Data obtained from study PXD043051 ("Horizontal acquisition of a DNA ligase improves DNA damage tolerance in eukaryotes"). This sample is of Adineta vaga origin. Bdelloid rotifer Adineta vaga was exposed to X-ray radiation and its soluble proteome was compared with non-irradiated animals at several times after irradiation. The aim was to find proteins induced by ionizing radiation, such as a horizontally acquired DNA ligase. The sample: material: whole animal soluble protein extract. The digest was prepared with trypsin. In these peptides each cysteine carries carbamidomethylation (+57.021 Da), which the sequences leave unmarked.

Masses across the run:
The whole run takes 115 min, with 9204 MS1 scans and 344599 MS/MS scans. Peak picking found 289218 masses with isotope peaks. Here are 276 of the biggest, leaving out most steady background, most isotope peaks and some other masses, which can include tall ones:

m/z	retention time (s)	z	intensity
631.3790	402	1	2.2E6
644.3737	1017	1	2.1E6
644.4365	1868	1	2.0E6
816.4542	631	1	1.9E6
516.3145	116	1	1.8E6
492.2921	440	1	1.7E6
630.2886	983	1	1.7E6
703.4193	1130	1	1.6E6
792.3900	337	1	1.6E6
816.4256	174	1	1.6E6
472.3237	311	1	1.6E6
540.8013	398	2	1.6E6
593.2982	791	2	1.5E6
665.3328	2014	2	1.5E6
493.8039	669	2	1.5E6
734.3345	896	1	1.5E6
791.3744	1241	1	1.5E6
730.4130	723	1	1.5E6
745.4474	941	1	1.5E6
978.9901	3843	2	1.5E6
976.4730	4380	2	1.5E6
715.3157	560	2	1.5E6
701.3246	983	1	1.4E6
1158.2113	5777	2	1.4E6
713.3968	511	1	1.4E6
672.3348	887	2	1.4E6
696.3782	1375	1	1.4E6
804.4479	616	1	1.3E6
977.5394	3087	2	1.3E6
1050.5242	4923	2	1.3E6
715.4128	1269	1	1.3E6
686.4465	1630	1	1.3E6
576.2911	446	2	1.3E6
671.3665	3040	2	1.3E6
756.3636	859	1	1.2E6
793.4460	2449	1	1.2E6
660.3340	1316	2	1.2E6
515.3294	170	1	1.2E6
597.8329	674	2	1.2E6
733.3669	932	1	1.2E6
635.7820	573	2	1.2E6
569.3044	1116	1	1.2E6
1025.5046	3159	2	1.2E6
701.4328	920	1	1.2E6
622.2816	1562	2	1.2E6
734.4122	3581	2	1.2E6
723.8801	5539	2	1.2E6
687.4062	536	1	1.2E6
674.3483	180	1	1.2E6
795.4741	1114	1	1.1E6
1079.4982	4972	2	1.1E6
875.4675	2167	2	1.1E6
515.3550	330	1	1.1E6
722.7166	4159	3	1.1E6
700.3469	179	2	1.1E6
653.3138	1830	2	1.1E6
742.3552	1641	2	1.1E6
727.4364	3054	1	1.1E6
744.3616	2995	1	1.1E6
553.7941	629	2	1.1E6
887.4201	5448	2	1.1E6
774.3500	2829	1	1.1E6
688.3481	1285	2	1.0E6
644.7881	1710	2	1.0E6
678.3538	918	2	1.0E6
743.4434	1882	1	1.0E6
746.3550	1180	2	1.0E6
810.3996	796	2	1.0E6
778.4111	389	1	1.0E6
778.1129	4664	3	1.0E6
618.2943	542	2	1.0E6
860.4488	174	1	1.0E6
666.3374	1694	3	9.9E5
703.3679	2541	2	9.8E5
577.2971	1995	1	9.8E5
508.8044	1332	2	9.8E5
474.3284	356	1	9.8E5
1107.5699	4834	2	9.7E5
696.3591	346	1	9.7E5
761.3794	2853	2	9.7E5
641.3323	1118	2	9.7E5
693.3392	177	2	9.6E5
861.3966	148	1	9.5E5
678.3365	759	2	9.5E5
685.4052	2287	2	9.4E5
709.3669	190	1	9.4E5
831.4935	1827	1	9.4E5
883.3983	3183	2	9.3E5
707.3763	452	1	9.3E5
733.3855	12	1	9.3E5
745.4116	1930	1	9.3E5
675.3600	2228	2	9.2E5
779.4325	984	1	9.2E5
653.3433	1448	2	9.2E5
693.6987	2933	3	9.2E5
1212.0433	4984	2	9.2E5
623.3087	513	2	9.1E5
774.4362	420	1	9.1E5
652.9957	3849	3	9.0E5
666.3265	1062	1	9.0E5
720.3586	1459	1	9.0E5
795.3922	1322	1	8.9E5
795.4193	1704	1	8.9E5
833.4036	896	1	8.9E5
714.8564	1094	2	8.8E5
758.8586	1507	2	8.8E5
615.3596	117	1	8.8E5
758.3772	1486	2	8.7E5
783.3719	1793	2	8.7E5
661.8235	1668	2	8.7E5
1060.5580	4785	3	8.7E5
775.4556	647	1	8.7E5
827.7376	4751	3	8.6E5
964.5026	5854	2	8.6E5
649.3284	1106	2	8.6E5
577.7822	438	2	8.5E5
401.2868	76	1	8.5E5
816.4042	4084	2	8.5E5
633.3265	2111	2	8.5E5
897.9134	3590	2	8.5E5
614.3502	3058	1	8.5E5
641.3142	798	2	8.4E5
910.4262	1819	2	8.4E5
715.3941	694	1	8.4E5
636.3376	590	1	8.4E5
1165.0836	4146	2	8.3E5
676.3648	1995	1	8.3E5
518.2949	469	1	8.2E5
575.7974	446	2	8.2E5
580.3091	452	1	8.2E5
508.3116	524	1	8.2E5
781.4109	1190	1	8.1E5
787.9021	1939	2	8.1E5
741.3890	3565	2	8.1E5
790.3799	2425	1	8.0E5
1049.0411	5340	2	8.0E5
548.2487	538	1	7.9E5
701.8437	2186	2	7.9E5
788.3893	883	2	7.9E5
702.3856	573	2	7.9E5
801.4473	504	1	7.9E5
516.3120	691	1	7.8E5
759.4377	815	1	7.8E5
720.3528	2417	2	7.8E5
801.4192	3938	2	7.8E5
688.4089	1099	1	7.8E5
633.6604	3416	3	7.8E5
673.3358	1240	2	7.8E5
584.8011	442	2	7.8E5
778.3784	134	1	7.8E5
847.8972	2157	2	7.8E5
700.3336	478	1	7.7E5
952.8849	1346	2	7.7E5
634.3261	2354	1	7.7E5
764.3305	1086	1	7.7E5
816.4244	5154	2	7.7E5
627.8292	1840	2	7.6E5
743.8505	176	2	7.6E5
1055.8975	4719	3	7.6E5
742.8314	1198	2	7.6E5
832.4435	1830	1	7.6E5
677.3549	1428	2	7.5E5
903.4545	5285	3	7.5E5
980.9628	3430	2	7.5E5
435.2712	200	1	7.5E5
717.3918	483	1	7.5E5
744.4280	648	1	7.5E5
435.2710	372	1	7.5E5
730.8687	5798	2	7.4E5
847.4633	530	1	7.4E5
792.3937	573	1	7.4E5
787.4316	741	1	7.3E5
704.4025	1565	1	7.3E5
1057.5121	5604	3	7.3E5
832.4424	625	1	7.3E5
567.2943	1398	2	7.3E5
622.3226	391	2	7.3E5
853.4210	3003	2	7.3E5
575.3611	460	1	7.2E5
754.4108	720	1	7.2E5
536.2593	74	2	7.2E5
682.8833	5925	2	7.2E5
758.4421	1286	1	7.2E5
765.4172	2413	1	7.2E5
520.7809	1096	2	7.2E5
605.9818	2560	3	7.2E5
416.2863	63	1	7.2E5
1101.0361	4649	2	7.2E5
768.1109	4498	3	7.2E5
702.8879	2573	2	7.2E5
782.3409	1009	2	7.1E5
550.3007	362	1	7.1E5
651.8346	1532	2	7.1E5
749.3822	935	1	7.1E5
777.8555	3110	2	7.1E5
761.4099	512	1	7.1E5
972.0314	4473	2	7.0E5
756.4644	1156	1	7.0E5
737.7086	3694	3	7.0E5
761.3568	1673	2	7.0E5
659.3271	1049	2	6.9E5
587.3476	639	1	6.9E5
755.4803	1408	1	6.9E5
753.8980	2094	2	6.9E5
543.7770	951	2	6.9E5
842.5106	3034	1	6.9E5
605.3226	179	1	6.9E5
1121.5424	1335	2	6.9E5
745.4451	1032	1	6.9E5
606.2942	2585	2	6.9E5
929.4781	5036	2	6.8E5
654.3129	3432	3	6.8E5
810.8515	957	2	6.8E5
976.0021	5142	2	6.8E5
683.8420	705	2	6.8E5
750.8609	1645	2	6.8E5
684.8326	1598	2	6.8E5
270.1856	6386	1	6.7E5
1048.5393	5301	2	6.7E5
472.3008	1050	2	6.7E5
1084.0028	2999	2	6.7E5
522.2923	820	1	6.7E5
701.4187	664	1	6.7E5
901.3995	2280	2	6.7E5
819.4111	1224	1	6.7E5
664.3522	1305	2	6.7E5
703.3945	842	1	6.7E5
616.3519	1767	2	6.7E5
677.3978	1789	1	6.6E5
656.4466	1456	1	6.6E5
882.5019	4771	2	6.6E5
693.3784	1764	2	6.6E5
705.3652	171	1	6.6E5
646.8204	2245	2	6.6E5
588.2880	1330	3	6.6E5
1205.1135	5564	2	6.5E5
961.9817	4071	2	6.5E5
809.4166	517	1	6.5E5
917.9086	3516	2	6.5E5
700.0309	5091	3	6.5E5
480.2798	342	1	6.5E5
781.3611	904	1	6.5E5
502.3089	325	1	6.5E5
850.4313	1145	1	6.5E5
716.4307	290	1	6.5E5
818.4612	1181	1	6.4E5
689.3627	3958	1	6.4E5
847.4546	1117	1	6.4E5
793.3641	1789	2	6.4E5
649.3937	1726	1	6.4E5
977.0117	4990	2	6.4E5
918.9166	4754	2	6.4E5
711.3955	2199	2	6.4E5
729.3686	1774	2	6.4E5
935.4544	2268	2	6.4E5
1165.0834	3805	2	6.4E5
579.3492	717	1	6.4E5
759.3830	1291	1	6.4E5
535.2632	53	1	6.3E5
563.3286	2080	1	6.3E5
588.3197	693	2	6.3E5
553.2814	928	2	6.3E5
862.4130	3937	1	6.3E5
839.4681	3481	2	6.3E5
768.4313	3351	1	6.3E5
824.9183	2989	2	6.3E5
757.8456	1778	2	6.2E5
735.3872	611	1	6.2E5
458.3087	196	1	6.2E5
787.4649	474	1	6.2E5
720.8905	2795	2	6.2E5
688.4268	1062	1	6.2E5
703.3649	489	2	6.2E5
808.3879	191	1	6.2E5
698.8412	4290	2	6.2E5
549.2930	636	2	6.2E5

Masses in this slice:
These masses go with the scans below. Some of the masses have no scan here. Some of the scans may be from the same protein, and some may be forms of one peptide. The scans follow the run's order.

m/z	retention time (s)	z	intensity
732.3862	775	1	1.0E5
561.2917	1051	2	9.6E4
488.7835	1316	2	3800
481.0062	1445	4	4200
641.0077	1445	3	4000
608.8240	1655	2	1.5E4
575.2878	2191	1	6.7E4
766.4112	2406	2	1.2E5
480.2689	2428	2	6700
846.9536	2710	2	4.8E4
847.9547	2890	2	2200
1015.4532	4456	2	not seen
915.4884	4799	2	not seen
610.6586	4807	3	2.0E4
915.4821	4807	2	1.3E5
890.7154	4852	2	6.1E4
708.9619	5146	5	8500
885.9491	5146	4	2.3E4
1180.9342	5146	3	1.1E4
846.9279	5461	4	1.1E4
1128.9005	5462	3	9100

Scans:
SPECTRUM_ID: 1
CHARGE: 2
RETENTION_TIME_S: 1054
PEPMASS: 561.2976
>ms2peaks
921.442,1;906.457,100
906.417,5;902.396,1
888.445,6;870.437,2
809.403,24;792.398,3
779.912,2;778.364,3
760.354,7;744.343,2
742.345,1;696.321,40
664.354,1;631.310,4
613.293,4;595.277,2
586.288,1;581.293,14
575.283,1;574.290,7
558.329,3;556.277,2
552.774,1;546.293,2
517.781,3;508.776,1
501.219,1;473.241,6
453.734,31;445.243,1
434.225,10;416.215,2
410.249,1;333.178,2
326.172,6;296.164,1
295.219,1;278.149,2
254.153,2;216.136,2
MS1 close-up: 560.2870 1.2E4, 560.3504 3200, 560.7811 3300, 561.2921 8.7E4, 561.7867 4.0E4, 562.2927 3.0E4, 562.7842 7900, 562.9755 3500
Peak annotations:
y3 +GEK: 333.18
y4 +T: 434.23
y5 +F: 581.29
y6 +D: 696.32
y7 +I: 809.40
y8 +P: 906.46
y8++: 453.73
y9++ +K: 517.78
b2 +SK: 216.14
y4-H2O: 416.22
y8-H2O: 888.45
y9-H2O++: 508.78
b3-NH3: 296.16
internal PID: 326.17
internal PIDF: 473.24
internal PIDFT: 574.29
internal PIDFTG: 631.31
Assignment: SKPIDFTGEK
How sure: very strong
Source protein: Endoplasmic reticulum resident protein 29 (EDS130_LOCUS25634, A0A814WRW1, Adineta ricciae)

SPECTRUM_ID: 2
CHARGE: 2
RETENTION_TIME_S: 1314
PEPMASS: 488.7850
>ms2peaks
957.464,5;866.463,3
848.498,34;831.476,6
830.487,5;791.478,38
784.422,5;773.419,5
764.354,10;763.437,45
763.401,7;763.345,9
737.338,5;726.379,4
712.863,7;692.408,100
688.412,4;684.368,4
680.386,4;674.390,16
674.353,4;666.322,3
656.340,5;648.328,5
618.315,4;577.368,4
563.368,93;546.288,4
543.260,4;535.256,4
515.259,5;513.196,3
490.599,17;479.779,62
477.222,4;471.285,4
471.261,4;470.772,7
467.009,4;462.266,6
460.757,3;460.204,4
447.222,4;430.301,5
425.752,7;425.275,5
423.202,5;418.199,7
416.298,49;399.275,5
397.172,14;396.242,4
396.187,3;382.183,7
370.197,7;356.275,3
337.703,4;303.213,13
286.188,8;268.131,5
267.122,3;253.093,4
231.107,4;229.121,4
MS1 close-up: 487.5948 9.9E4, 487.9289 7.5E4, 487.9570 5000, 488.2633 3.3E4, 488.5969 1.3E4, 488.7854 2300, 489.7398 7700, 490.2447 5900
Peak annotations:
y2 +KR: 303.21
y3 +L: 416.30
y4 +F: 563.37
y5 +E: 692.41
y6 +V: 791.48
y6++: 396.24
y7 +G: 848.50
b6: 674.35
y2-NH3: 286.19
y3-NH3: 399.28
y5-H2O++: 337.70
y7-H2O: 830.49
y7-NH3: 831.48
b3-NH3: 268.13
b4-H2O: 396.19
b4-NH3: 397.17
b5-H2O: 543.26
b6-H2O: 656.34
p-H2O++: 479.78
Assignment: QGVEFLKR
How sure: very strong
Source protein: Endoplasmic reticulum resident protein 29 (EDS130_LOCUS25634, A0A814WRW1, Adineta ricciae)

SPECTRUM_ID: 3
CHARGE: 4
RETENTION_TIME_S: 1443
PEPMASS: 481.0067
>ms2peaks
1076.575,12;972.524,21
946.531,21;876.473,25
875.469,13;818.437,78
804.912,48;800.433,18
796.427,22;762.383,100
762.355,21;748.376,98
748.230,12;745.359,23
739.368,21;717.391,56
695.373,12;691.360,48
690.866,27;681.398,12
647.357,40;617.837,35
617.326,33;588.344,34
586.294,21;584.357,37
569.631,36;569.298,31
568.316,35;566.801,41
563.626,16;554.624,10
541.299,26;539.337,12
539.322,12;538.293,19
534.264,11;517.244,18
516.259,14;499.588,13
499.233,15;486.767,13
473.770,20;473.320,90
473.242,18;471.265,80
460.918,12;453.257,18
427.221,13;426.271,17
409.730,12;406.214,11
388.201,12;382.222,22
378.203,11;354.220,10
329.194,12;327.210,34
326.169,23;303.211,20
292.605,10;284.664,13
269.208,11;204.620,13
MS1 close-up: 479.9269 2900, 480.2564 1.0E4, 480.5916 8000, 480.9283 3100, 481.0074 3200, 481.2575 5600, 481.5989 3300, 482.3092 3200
Peak annotations:
y2 +KR: 303.21
y4 +GL: 473.32
y5 +D: 588.34
y6 +E: 717.39
y7 +T: 818.44
y8 +K: 946.53
y8++: 473.77
y9++ +E: 538.29
y10++ +G: 566.80
y10+++: 378.20
y11++ +T: 617.33
y12++ +F: 690.87
y13++ +D: 748.38
y14++ +I: 804.91
y15+++ +P: 569.30
b4: 426.27
b5 +D: 541.30
y7-H2O: 800.43
y13-H2O++: 739.37
internal PID: 326.17
internal PIDF: 473.24
y15+++ 13C: 569.63
Assignment: SKPIDFTGEKTEDGLKR
How sure: very strong
Source protein: Endoplasmic reticulum resident protein 29 (EDS130_LOCUS25634, A0A814WRW1, Adineta ricciae)

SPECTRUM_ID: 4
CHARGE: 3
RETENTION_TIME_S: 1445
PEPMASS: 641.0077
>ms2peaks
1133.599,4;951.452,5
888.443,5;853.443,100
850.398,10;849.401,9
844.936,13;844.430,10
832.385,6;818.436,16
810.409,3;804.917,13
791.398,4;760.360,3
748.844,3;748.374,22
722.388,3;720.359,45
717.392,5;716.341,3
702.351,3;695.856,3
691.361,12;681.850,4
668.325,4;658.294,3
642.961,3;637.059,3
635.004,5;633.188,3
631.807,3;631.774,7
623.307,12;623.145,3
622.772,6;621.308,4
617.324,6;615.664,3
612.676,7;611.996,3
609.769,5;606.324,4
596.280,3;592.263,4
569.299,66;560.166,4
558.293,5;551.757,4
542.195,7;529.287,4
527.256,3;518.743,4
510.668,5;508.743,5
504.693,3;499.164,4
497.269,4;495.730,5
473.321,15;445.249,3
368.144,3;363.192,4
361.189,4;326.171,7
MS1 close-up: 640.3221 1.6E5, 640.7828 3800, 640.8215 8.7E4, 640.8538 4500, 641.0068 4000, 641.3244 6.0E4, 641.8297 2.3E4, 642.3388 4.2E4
Same neutral mass as scan 3, at another charge and at about the same time. Recurring here: scan 3's y4, y6, y7, y11++, y13++, y14++ and y15+++.
Peak annotations:
y4: 473.32
y6 +ED: 717.39
y7 +T: 818.44
y11++: 617.32
y13++ +DF: 748.37
y14++ +I: 804.92
y15++ +P: 853.44
y15+++: 569.30
y16+++ +K: 612.00
y9-H2O++: 529.29
y10-NH3++: 558.29
y12-H2O++: 681.85
y15-H2O++: 844.43
y15-NH3++: 844.94
b13-NH3++: 716.34
p-H2O+++: 635.00
internal PID: 326.17
Assignment: SKPIDFTGEKTEDGLKR
How sure: strong
Source protein: Endoplasmic reticulum resident protein 29 (EDS130_LOCUS25634, A0A814WRW1, Adineta ricciae)

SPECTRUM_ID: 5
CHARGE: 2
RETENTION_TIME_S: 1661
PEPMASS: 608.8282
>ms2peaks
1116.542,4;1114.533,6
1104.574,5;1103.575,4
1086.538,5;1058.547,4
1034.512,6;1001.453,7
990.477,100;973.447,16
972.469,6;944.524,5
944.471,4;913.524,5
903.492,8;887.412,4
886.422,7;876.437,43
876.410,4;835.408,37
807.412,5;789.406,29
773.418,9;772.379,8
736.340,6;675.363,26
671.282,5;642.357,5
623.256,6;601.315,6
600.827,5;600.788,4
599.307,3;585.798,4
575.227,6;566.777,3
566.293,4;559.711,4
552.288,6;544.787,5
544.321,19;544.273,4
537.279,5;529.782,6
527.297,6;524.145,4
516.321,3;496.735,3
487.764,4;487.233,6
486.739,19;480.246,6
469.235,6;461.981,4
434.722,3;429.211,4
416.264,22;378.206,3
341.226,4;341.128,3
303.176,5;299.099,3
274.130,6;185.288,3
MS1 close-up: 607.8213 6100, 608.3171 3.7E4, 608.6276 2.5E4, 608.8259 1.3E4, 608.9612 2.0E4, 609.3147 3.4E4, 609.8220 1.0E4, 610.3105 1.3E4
Peak annotations:
y5: 675.36
y7 +GG: 789.41
y8 +S: 876.44
y9 +N: 990.48
y10 +I: 1103.58
y10++: 552.29
b3 +IIN: 341.23
y7-NH3: 772.38
y9-H2O: 972.47
y9-NH3: 973.45
y9-H2O++: 486.74
y9-NH3++: 487.23
y10-NH3: 1086.54
y10 13C: 1104.57
Assignment: IINSGGQRSER
How sure: moderate
Source protein: Guanine nucleotide-binding protein subunit alpha (JYZ213_LOCUS2961, A0A813PR58, Adineta steineri), if the peptide is right

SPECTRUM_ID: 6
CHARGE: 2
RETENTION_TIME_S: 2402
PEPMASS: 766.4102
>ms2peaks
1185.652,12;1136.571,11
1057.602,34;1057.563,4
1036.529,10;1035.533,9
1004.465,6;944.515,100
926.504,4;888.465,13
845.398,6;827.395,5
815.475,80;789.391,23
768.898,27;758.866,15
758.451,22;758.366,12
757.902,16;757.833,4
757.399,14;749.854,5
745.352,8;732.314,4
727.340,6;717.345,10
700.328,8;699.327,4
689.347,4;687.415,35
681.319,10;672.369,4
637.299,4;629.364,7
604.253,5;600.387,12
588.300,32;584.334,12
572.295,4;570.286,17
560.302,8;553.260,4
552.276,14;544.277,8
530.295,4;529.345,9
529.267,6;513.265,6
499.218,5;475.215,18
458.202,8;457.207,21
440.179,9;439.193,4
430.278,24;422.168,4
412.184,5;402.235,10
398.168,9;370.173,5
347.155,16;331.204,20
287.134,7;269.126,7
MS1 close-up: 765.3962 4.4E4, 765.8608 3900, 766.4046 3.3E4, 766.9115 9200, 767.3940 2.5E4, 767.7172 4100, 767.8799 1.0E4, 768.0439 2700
Peak annotations:
y6: 815.48
y7 +E: 944.52
y8 +I: 1057.60
y10++ +IS: 629.36
b4: 475.22
b5 +I: 588.30
b6 +E: 717.35
y7-H2O: 926.50
b3-H2O: 370.17
b4-H2O: 457.21
b5-H2O: 570.29
b6-H2O: 699.33
b6-NH3: 700.33
a6: 689.35
p-H2O++: 757.40
p-NH3++: 757.90
Assignment: [-17.0265]-QYISIEEEIIRR
How sure: weak
Source protein: Uncharacterized protein (BJG266_LOCUS20184, A0A814MIW5, Adineta steineri), if the peptide is right
Probable second peptide in the scan: GPNETFVCVQAPSK, 2+, precursor 767.37. Ions: b3 269.13, b4 398.17, y4 402.24, b5 499.22, y5 530.30, b7 745.35, y7 789.39, y8 888.47, y9 1035.53, y10 1136.57

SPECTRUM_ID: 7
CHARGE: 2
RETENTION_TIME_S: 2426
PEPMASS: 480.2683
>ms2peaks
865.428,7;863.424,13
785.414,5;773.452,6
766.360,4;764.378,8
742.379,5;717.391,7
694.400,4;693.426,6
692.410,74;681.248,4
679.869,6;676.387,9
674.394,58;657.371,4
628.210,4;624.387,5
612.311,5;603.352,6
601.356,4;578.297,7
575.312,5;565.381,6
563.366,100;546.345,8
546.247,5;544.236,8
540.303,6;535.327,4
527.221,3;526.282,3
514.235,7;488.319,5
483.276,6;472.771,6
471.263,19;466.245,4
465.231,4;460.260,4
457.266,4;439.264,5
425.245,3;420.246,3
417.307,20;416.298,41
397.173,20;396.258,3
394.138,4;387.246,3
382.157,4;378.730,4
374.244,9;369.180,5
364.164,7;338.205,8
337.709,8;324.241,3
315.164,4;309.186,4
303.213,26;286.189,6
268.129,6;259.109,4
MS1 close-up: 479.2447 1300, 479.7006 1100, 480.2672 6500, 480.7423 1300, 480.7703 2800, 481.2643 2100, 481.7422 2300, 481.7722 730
Against scan 2, this peptide measures about 17.03 Da lighter. The peaks in common include scan 2's y2, y3, y4 and y5.
Peak annotations:
y2 +KR: 303.21
y3 +L: 416.30
y4 +F: 563.37
y5 +E: 692.41
b3 +[-17.0265]-QGV: 268.13
b4 +E: 397.17
b5 +F: 544.24
b7 +LK: 785.41
y2-NH3: 286.19
y4-NH3: 546.35
y5-H2O: 674.39
a4: 369.18
p-H2O++: 471.26
Assignment: [-17.0265]-QGVEFLKR
How sure: strong
Source protein: Endoplasmic reticulum resident protein 29 (EDS130_LOCUS25634, A0A814WRW1, Adineta ricciae)

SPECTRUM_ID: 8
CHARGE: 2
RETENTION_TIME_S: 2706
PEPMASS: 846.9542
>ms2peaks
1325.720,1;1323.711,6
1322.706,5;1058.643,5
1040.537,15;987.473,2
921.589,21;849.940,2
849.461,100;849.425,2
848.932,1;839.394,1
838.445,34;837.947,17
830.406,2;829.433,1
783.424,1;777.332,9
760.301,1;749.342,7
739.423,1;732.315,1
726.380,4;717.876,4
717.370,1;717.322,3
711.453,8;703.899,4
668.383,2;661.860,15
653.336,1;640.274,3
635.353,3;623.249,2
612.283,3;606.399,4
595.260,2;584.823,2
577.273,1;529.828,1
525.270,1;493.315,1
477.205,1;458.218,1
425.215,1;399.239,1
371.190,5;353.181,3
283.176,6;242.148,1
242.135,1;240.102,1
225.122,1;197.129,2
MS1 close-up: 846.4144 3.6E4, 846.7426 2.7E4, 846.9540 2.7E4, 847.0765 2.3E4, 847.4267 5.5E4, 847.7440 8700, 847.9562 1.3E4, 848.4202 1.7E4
Peak annotations: nothing assigned
Assignment: none found

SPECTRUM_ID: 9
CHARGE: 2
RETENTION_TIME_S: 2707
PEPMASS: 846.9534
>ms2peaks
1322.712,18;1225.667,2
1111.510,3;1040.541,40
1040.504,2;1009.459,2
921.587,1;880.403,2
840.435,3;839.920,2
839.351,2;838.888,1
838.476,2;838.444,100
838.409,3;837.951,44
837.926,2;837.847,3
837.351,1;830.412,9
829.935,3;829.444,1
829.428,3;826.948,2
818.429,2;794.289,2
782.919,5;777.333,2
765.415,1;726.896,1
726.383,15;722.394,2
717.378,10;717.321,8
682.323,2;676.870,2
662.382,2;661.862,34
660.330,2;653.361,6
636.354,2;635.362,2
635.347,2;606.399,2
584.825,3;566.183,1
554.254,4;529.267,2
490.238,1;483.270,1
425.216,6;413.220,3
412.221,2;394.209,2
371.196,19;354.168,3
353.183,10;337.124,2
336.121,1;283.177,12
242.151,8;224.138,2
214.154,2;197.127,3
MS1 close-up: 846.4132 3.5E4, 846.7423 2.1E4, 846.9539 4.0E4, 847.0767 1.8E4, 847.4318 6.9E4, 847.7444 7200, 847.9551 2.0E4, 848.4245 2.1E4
Peak annotations: nothing assigned
Assignment: unknown

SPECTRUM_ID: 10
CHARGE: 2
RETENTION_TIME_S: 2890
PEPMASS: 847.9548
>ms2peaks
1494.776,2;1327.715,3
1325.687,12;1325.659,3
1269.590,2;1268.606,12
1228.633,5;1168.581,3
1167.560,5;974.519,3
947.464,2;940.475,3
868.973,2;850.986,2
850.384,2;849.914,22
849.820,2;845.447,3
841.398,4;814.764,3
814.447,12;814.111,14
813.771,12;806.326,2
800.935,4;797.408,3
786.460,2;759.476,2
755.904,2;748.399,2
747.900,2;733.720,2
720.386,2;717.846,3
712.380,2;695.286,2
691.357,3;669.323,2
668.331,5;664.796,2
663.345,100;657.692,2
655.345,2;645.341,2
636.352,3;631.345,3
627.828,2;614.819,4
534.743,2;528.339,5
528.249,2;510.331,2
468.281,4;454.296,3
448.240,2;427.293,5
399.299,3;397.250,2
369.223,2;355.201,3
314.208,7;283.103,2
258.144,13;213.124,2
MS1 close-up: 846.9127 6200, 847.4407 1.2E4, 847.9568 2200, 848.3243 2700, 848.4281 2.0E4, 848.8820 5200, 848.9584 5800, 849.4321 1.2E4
Peak annotations:
y4: 448.24
y6 +GY: 668.33
y12: 1167.56
y13 +T: 1268.61
y14++ +I: 691.36
y15 +L: 1494.78
y15++: 747.90
b3 +TVL: 314.21
b4 +I: 427.29
b5 +T: 528.34
b5-H2O: 510.33
a4: 399.30
y15++ 13C: 748.40
Assignment: TVLITGGNTGIGYETAK
How sure: strong
Source protein: Uncharacterized protein (BJG266_LOCUS31219, A0A815CAB2, Adineta steineri)

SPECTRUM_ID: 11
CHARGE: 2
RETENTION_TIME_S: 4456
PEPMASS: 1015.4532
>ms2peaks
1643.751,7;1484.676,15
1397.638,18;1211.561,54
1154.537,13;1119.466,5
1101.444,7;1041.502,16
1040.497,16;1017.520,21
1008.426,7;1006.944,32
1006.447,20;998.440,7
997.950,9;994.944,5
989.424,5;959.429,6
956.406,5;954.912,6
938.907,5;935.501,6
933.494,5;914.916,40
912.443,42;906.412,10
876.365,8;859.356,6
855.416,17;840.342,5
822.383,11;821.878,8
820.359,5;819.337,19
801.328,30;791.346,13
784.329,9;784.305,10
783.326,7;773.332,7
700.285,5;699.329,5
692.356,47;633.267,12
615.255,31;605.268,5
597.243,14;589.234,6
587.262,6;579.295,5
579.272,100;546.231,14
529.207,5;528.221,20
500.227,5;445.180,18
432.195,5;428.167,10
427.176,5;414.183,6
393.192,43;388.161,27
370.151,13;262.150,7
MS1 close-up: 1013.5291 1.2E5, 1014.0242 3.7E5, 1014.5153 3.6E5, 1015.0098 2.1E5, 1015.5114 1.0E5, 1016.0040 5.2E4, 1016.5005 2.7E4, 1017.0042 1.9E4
Peak annotations:
y2 +SR: 262.15
y3 +M: 393.19
y4 +W: 579.27
y5 +I: 692.36
y6 +Y: 855.42
y7 +G: 912.44
y8 +Q: 1040.50
y9 +N: 1154.54
y10 +G: 1211.56
y11 +W: 1397.64
y11++: 699.33
y12 +S: 1484.68
y14++ +GT: 821.88
y15++ +W: 914.92
b3 +NSW: 388.16
b4 +G: 445.18
b5 +T: 546.23
b6 +S: 633.27
b7 +W: 819.34
b8 +G: 876.37
y15-NH3++: 906.41
b3-H2O: 370.15
b4-H2O: 427.18
b5-H2O: 528.22
b5-NH3: 529.21
b6-H2O: 615.26
b7-H2O: 801.33
b10-NH3: 1101.44
a6: 605.27
a7: 791.35
p-H2O++: 1006.45
p-NH3++: 1006.94
y14++ 13C: 822.38
y8 13C: 1041.50
Assignment: NSWGTSWGNQGYIWMSR
How sure: strong

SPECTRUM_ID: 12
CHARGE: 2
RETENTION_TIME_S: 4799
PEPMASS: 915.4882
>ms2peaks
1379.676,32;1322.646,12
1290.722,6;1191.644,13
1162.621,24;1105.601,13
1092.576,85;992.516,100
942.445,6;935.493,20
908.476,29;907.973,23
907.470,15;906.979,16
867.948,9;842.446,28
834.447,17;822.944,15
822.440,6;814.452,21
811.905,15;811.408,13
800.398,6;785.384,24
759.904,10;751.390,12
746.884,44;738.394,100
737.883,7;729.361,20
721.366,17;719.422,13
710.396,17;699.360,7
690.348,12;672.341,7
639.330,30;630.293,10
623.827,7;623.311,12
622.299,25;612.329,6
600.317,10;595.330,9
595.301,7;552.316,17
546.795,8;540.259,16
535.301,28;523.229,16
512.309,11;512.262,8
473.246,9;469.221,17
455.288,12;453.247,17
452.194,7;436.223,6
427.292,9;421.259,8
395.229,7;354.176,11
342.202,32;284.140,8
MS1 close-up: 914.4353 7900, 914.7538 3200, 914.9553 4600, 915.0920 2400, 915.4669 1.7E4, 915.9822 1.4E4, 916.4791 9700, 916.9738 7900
Peak annotations:
y3 +TFK: 395.23
y7: 785.38
y10 +PPI: 1092.58
y10++: 546.80
y11 +V: 1191.64
y12 +V: 1290.72
y16++: 822.44
b2 +WP: 284.14
b4 +GQ: 469.22
b5 +A: 540.26
b6 +V: 639.33
b7 +V: 738.39
b4-NH3: 452.19
b5-NH3: 523.23
b6-NH3: 622.30
b7-NH3: 721.37
a5: 512.26
a7: 710.40
p-NH3++: 906.98
internal PGQA: 354.18
internal PGQAV: 453.25
internal PGQAVV: 552.32
Assignment: WPGQAVVPPISMATTFK
How sure: very strong
Source protein: cystathionine gamma-lyase (EDS130_LOCUS13583, A0A814EXE2, Adineta ricciae)

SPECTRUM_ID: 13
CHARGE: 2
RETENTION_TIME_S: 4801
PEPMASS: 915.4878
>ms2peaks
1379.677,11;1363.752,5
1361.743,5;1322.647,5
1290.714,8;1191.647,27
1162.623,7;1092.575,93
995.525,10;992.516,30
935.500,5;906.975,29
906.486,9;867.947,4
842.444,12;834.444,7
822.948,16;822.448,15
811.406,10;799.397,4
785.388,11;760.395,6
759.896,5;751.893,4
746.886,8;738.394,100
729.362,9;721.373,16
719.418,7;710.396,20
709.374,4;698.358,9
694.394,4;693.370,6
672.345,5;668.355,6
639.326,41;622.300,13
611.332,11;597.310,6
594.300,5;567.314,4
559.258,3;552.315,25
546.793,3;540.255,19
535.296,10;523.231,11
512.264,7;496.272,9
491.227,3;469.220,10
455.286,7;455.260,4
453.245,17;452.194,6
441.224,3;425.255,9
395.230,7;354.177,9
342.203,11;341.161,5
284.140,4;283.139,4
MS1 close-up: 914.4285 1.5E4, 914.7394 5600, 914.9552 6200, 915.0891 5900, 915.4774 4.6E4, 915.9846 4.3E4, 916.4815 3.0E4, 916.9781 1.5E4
Same precursor as scan 12 and at about the same time. Recurring here: that scan's b7, y3, y7, y10, y10++, y11, y12 and y16++.
Peak annotations:
y3 +TFK: 395.23
y5 +AT: 567.31
y6 +M: 698.36
y7 +S: 785.39
y9 +PI: 995.53
y10 +P: 1092.58
y10++: 546.79
y11 +V: 1191.65
y12 +V: 1290.71
y13 +A: 1361.74
y16++ +PGQ: 822.45
b2 +WP: 284.14
b3 +G: 341.16
b4 +Q: 469.22
b5 +A: 540.26
b6 +V: 639.33
b7 +V: 738.39
y8-NH3++: 441.22
b4-NH3: 452.19
b5-NH3: 523.23
b6-NH3: 622.30
b7-NH3: 721.37
a5: 512.26
a6: 611.33
a7: 710.40
p-H2O++: 906.49
p-NH3++: 906.98
internal PGQ: 283.14
internal PGQA: 354.18
internal PGQAV: 453.25
internal PGQAVV: 552.32
internal PPISMA: 597.31
y16++ 13C: 822.95
Assignment: WPGQAVVPPISMATTFK
How sure: very strong
Source protein: cystathionine gamma-lyase (EDS130_LOCUS13583, A0A814EXE2, Adineta ricciae)

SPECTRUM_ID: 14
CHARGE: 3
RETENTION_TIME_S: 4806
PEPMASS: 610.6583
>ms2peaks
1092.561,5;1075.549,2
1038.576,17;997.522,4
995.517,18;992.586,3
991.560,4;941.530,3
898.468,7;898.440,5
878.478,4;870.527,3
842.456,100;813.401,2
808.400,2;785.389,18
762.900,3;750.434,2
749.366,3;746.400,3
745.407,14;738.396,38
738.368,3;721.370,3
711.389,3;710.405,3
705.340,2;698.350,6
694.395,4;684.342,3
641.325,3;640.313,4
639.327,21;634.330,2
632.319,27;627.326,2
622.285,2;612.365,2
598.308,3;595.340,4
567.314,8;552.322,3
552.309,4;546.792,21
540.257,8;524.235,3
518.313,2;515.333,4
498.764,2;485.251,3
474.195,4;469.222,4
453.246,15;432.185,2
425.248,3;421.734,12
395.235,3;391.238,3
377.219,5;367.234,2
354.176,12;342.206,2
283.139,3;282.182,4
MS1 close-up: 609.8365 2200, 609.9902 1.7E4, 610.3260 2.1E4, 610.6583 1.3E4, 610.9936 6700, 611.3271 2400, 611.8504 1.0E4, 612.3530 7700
Same neutral mass as scan 13, at another charge and at about the same time. The peaks in common include that scan's b7, y3, y5, y6, y7, y9, y10 and y10++.
Peak annotations:
y3 +TFK: 395.24
y5 +AT: 567.31
y6 +M: 698.35
y7 +S: 785.39
y8 +I: 898.47
y9 +P: 995.52
y10 +P: 1092.56
y10++: 546.79
y14++: 745.41
b4: 469.22
b5 +A: 540.26
b6 +V: 639.33
b7 +V: 738.40
y3-H2O: 377.22
y10-NH3: 1075.55
b7-NH3: 721.37
internal PGQ: 283.14
internal PGQA: 354.18
internal AVVP: 367.23
internal PGQAV: 453.25
Assignment: WPGQAVVPPISMATTFK
How sure: very strong
Source protein: cystathionine gamma-lyase (EDS130_LOCUS13583, A0A814EXE2, Adineta ricciae)

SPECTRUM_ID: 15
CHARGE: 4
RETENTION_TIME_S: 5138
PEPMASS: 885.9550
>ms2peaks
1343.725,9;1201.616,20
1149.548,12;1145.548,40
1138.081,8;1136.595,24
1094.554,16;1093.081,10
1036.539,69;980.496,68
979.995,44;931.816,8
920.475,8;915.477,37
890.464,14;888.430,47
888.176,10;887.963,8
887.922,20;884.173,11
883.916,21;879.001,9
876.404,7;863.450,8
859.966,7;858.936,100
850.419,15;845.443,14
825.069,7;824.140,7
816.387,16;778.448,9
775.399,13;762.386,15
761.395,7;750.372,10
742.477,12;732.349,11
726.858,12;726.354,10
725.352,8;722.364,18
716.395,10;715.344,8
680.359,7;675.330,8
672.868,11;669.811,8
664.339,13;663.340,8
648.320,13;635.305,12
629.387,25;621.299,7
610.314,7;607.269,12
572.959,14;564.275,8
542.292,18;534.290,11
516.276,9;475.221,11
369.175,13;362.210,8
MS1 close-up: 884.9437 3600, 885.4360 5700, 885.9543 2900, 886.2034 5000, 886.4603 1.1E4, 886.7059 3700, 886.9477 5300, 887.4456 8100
Peak annotations:
y5: 726.35
y12++: 725.35
y15++ +PAV: 858.94
y15+++: 572.96
y16++ +L: 915.48
y17++ +E: 980.00
y18++ +I: 1036.54
y19++ +L: 1093.08
y20++ +S: 1136.60
b3 +LFT: 362.21
b5 +TA: 534.29
b6 +E: 663.34
b7 +S: 750.37
b8 +L: 863.45
b9 +G: 920.48
y15-NH3++: 850.42
b5-H2O: 516.28
b7-H2O: 732.35
b8-H2O: 845.44
y17++ 13C: 980.50
Assignment: LFTTAESLGGYESLIELPAVMTHASVPEEHRR
How sure: strong
Source protein: a variant or close relative of cystathionine gamma-lyase (EDS130_LOCUS13583, A0A814EXE2, Adineta ricciae)

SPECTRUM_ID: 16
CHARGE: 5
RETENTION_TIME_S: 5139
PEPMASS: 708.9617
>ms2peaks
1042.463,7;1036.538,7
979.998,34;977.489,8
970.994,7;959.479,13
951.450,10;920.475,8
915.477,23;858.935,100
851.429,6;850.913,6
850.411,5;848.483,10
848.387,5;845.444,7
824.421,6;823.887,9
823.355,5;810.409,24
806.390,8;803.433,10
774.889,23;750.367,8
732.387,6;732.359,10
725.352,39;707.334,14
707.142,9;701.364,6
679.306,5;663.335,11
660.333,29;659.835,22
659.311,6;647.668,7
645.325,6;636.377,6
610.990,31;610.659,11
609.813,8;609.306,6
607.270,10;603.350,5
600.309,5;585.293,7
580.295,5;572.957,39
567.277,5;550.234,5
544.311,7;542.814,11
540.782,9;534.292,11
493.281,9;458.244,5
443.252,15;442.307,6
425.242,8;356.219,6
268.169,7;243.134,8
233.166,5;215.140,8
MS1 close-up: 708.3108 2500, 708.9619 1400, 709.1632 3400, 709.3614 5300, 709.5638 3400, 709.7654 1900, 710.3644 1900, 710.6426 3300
Same neutral mass as scan 15, in a different charge state and at about the same time. The peaks in common include that scan's b7, b9, y12++, y15++, y15+++, y16++, y17++ and y18++.
Peak annotations:
y9++: 540.78
y10++ +H: 609.31
y11++ +T: 659.84
y12++ +M: 725.35
y13++ +V: 774.89
y14++ +A: 810.41
y15++ +P: 858.94
y15+++: 572.96
y16++ +L: 915.48
y16+++: 610.66
y17++ +E: 980.00
y18++ +I: 1036.54
b5: 534.29
b6 +E: 663.34
b7 +S: 750.37
b9 +LG: 920.48
b10 +G: 977.49
y4-NH3: 580.30
y6-NH3: 806.39
y10-H2O++: 600.31
y17-H2O++: 970.99
b6-H2O: 645.33
b7-H2O: 732.36
b8-H2O: 845.44
b10-H2O: 959.48
a2: 233.17
internal IE-CO: 215.14
internal IE: 243.13
internal LIE: 356.22
internal ESLI: 443.25
y10++ 13C: 609.81
y11++ 13C: 660.33
Assignment: LFTTAESLGGYESLIELPAVMTHASVPEEHRR
How sure: strong
Source protein: a variant or close relative of cystathionine gamma-lyase (EDS130_LOCUS13583, A0A814EXE2, Adineta ricciae)

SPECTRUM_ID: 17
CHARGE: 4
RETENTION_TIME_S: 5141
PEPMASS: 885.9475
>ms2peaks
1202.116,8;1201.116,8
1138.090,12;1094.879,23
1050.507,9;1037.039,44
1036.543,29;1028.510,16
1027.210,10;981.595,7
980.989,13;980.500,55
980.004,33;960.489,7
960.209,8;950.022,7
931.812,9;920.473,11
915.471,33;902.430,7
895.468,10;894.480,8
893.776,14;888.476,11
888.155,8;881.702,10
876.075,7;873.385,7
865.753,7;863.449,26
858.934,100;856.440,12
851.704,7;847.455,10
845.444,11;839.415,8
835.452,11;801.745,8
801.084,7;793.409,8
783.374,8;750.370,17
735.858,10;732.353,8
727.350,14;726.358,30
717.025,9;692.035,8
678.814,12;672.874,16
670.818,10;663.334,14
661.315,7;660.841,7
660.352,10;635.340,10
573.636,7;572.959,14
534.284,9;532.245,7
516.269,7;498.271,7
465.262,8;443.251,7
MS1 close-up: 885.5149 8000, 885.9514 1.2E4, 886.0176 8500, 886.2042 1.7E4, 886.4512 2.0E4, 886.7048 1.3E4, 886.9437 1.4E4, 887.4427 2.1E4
Same neutral mass as scan 16, at another charge and at about the same time. Recurring here: scan 16's b6, b7, b9, y15++, y15+++, y16++, y17++ and y18++.
Peak annotations:
y5: 726.36
y15++: 858.93
y15+++: 572.96
y16++ +L: 915.47
y17++ +E: 980.00
y18++ +I: 1036.54
y21++ +ESL: 1201.12
y21+++: 801.08
b5: 534.28
b6 +E: 663.33
b7 +S: 750.37
b8 +L: 863.45
b9 +G: 920.47
b7-H2O: 732.35
b8-H2O: 845.44
a6: 635.34
a8: 835.45
p-NH3++++: 881.70
internal ESLI: 443.25
y17++ 13C: 980.50
y18++ 13C: 1037.04
Assignment: LFTTAESLGGYESLIELPAVMTHASVPEEHRR
How sure: strong
Source protein: a variant or close relative of cystathionine gamma-lyase (EDS130_LOCUS13583, A0A814EXE2, Adineta ricciae)

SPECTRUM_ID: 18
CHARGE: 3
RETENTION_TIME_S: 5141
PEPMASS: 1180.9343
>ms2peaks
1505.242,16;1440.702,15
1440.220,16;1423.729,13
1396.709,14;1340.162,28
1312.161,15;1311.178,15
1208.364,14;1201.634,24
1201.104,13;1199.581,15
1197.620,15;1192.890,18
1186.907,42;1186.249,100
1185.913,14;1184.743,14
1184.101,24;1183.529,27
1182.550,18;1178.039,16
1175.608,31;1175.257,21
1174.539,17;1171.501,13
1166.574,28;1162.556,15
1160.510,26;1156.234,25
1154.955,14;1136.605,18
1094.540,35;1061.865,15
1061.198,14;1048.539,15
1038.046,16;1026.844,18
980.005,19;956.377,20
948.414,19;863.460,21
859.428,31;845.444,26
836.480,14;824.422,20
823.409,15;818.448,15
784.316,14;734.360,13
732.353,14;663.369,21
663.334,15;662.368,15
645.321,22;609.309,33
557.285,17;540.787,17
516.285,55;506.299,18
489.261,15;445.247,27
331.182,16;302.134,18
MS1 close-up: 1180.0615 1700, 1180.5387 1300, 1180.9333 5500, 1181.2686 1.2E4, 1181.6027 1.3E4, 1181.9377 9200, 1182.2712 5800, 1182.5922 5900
The same neutral mass as scan 16, at another charge and at about the same time. Shared peaks include scan 16's b6, y9++, y10++ and y17++.
Peak annotations:
y6: 823.41
y9++ +ASV: 540.79
y10++ +H: 609.31
y17++: 980.01
y20++ +SLI: 1136.61
y21++ +E: 1201.10
y23++ +GY: 1311.18
b6: 663.33
b8 +SL: 863.46
y10-H2O: 1199.58
b4-H2O: 445.25
b5-H2O: 516.29
b6-H2O: 645.32
b7-H2O: 732.35
b8-H2O: 845.44
p-NH3+++: 1175.26
Assignment: LFTTAESLGGYESLIELPAVMTHASVPEEHRR
How sure: strong
Source protein: a variant or close relative of cystathionine gamma-lyase (EDS130_LOCUS13583, A0A814EXE2, Adineta ricciae)

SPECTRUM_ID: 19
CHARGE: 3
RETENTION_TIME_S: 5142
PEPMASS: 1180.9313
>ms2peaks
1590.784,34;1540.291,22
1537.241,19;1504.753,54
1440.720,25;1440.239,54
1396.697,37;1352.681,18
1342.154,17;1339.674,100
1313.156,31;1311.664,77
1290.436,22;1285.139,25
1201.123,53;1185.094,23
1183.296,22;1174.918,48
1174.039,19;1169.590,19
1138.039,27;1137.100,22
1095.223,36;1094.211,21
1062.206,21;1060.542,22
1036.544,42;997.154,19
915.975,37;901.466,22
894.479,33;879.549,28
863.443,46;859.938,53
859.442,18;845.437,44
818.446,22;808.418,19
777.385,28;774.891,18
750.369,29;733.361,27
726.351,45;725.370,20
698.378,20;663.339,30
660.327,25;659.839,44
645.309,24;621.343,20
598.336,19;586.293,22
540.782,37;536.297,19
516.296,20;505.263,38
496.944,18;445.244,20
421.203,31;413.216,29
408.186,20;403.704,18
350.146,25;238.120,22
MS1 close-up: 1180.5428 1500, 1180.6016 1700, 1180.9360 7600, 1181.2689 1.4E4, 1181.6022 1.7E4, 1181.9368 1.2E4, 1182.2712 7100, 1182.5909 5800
The same neutral mass as scan 16, at another charge and at about the same time. The peaks in common include that scan's b6, b7, y9++, y11++, y13++ and y18++.
Peak annotations:
y8++: 505.26
y9++ +A: 540.78
y11++ +TH: 659.84
y13++ +VM: 774.89
y18++: 1036.54
y21++ +ESL: 1201.12
y24++ +GGY: 1339.67
y30+++: 1094.21
b6: 663.34
b7 +S: 750.37
y6-NH3++: 403.70
b4-H2O: 445.24
b8-H2O: 845.44
Assignment: LFTTAESLGGYESLIELPAVMTHASVPEEHRR
How sure: strong
Source protein: a variant or close relative of cystathionine gamma-lyase (EDS130_LOCUS13583, A0A814EXE2, Adineta ricciae)

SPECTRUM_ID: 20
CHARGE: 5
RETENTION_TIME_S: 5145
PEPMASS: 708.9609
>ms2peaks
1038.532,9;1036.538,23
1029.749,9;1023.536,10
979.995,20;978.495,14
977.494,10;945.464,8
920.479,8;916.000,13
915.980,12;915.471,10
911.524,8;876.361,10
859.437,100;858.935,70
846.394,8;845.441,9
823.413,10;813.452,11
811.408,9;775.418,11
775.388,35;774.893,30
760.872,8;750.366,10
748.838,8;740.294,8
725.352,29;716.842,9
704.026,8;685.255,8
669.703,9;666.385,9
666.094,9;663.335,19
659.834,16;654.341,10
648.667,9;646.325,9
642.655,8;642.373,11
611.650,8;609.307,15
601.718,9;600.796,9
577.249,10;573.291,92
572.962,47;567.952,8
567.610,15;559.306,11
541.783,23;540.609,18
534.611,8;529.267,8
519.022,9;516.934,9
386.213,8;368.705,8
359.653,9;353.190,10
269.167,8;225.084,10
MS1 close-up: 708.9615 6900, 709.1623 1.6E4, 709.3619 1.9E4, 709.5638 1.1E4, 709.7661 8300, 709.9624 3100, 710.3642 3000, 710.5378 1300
Same neutral mass as scan 19, at another charge and at about the same time. The peaks in common include that scan's b6, b7, y11++, y13++ and y18++.
Peak annotations:
y6: 823.41
y10++: 609.31
y11++ +T: 659.83
y12++ +M: 725.35
y13++ +V: 774.89
y13+++: 516.93
y14+++ +A: 540.61
y15++ +P: 858.94
y15+++: 572.96
y16++ +L: 915.47
y17++ +E: 980.00
y18++ +I: 1036.54
b6: 663.34
b7 +S: 750.37
b9 +LG: 920.48
b10 +G: 977.49
y10-NH3++: 600.80
y12-NH3++: 716.84
b8-H2O: 845.44
y15+++ 13C: 573.29
y13++ 13C: 775.39
y15++ 13C: 859.44
y16++ 13C: 915.98
Assignment: LFTTAESLGGYESLIELPAVMTHASVPEEHRR
How sure: strong
Source protein: a variant or close relative of cystathionine gamma-lyase (EDS130_LOCUS13583, A0A814EXE2, Adineta ricciae)

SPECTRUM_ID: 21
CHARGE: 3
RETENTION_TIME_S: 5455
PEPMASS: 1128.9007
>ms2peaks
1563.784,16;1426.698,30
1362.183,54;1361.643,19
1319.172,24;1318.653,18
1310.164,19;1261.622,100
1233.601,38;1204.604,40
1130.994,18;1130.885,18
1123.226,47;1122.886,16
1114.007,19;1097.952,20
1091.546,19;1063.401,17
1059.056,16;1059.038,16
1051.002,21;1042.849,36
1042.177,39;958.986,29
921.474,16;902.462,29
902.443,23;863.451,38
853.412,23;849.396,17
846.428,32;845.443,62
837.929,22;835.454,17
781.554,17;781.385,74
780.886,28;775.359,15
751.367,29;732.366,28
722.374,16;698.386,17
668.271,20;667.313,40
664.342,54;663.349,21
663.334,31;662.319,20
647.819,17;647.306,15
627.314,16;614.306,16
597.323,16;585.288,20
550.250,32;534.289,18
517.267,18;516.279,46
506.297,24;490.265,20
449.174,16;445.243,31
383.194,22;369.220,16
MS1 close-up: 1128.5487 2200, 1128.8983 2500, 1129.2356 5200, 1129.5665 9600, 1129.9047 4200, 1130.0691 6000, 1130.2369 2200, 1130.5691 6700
Compared with scan 17, the neutral mass is about 156.08 Da lighter. Recurring here: scan 17's b5, b6 and b8. Shifted by that mass, divided by the ion's charge: that scan's y15++ to 780.89 (y14++ here).
Peak annotations:
y5: 667.31
y7 +SV: 853.41
y11++: 647.31
y13++ +AV: 732.37
y14++ +P: 780.89
y21++: 1204.60
y23++ +GG: 1261.62
y29+++: 1042.18
b5: 534.29
b6 +E: 663.33
b8 +SL: 863.45
b25++: 1310.16
b4-H2O: 445.24
b5-H2O: 516.28
b8-H2O: 845.44
b9-H2O: 902.46
a5: 506.30
a8: 835.45
p-H2O+++: 1122.89
p-NH3+++: 1123.23
Assignment: LFTTAESLGGYESLIELPAVMTHASVPEEHR
How sure: strong
Source protein: a variant or close relative of cystathionine gamma-lyase (EDS130_LOCUS13583, A0A814EXE2, Adineta ricciae)

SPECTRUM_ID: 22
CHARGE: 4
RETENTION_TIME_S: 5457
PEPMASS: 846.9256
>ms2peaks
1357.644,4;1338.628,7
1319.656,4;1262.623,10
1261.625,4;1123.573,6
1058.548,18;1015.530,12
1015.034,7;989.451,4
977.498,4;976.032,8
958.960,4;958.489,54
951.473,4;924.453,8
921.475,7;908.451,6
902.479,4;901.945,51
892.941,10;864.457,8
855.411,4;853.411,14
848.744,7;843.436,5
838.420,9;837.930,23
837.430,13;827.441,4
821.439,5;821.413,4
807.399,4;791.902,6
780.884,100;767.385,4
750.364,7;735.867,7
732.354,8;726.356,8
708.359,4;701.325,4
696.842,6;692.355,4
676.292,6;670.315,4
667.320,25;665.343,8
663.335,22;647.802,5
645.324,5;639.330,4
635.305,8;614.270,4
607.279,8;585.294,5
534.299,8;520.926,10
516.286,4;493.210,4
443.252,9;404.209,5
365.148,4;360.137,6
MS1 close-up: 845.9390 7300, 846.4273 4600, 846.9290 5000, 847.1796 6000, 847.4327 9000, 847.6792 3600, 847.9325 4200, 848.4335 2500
The same neutral mass as scan 21, at another charge and at about the same time. The peaks in common include that scan's b5, b6, y5, y7, y13++, y14++ and y23++.
Peak annotations:
y5: 667.32
y7 +SV: 853.41
y8 +A: 924.45
y12++: 696.84
y13++ +A: 732.35
y14++ +P: 780.88
y14+++: 520.93
y15++ +L: 837.43
y16++ +E: 901.95
y17++ +I: 958.49
y17+++: 639.33
y18++ +L: 1015.03
y19++ +S: 1058.55
y23++: 1261.63
b5: 534.30
b6 +E: 663.34
b7 +S: 750.36
b10 +LGG: 977.50
y16-H2O++: 892.94
b5-H2O: 516.29
b6-H2O: 645.32
b13-H2O: 1338.63
internal ESLI: 443.25
y15++ 13C: 837.93
y18++ 13C: 1015.53
Assignment: LFTTAESLGGYESLIELPAVMTHASVPEEHR
How sure: very strong
Source protein: a variant or close relative of cystathionine gamma-lyase (EDS130_LOCUS13583, A0A814EXE2, Adineta ricciae)

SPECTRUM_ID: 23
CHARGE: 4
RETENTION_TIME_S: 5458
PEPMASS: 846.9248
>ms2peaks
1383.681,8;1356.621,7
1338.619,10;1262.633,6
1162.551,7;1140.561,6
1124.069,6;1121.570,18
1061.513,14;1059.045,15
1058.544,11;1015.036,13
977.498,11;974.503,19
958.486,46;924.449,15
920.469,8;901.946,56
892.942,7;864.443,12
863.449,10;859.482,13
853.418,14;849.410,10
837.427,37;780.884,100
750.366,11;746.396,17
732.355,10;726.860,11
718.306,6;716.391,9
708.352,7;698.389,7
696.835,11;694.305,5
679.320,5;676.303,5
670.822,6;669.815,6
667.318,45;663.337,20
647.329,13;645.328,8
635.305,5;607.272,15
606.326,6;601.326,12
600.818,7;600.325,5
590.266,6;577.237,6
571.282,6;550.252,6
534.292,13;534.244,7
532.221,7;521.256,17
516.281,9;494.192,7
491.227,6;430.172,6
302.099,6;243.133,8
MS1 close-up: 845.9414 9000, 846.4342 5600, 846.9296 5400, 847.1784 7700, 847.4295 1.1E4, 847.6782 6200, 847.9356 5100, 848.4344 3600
The same precursor as scan 22 and at about the same time. Shared peaks include that scan's y12++, y13++, y14++, y15++, y16++, y17++, y18++ and y19++.
Peak annotations:
y5: 667.32
y7 +SV: 853.42
y8 +A: 924.45
y9 +H: 1061.51
y10 +T: 1162.55
y12++ +VM: 696.84
y13++ +A: 732.36
y14++ +P: 780.88
y15++ +L: 837.43
y16++ +E: 901.95
y17++ +I: 958.49
y18++ +L: 1015.04
y19++ +S: 1058.54
b5: 534.29
b6 +E: 663.34
b7 +S: 750.37
b8 +L: 863.45
b9 +G: 920.47
b10 +G: 977.50
b11 +Y: 1140.56
b13 +ES: 1356.62
y16-H2O++: 892.94
b5-H2O: 516.28
b6-H2O: 645.33
b13-H2O: 1338.62
internal IE: 243.13
y19++ 13C: 1059.05
Assignment: LFTTAESLGGYESLIELPAVMTHASVPEEHR
How sure: very strong
Source protein: a variant or close relative of cystathionine gamma-lyase (EDS130_LOCUS13583, A0A814EXE2, Adineta ricciae)

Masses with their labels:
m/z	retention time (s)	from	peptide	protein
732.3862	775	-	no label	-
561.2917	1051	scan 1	SKPIDFTGEK	Endoplasmic reticulum resident protein 29 (A0A814WRW1)
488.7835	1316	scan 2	QGVEFLKR	Endoplasmic reticulum resident protein 29 (A0A814WRW1)
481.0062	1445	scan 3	SKPIDFTGEKTEDGLKR	Endoplasmic reticulum resident protein 29 (A0A814WRW1)
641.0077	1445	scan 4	SKPIDFTGEKTEDGLKR	Endoplasmic reticulum resident protein 29 (A0A814WRW1)
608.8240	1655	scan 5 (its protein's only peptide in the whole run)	IINSGGQRSER (uncertain)	Guanine nucleotide-binding protein subunit alpha (A0A813PR58), if the peptide is right (rests on one peptide)
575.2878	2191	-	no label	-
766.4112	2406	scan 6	[-17.0265]-QYISIEEEIIRR (uncertain)	Uncharacterized protein (A0A814MIW5), if the peptide is right
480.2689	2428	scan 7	[-17.0265]-QGVEFLKR	Endoplasmic reticulum resident protein 29 (A0A814WRW1)
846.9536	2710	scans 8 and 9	no label	-
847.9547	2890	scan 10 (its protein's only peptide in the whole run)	TVLITGGNTGIGYETAK	Uncharacterized protein (A0A815CAB2) (rests on one peptide)
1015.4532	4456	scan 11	NSWGTSWGNQGYIWMSR	-
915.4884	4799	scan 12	WPGQAVVPPISMATTFK	cystathionine gamma-lyase (A0A814EXE2)
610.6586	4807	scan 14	WPGQAVVPPISMATTFK	cystathionine gamma-lyase (A0A814EXE2)
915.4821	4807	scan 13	WPGQAVVPPISMATTFK	cystathionine gamma-lyase (A0A814EXE2)
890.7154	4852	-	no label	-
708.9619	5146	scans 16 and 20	LFTTAESLGGYESLIELPAVMTHASVPEEHRR	a variant or close relative of cystathionine gamma-lyase (A0A814EXE2)
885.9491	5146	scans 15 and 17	LFTTAESLGGYESLIELPAVMTHASVPEEHRR	a variant or close relative of cystathionine gamma-lyase (A0A814EXE2)
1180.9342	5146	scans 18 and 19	LFTTAESLGGYESLIELPAVMTHASVPEEHRR	a variant or close relative of cystathionine gamma-lyase (A0A814EXE2)
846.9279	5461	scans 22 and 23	LFTTAESLGGYESLIELPAVMTHASVPEEHR	a variant or close relative of cystathionine gamma-lyase (A0A814EXE2)
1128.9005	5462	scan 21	LFTTAESLGGYESLIELPAVMTHASVPEEHR	a variant or close relative of cystathionine gamma-lyase (A0A814EXE2)

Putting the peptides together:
- Scans 1, 2, 3, 4 and 7: 3 peptides of Endoplasmic reticulum resident protein 29 (EDS130_LOCUS25634, A0A814WRW1, Adineta ricciae). These scans cover residues 114-130 and 204-211 of its 270 residues.
- Scans 12, 13, 14, 15, 16, 17, 18, 19, 20, 21, 22 and 23: 3 peptides of cystathionine gamma-lyase (EDS130_LOCUS13583, A0A814EXE2, Adineta ricciae) or of its close relatives.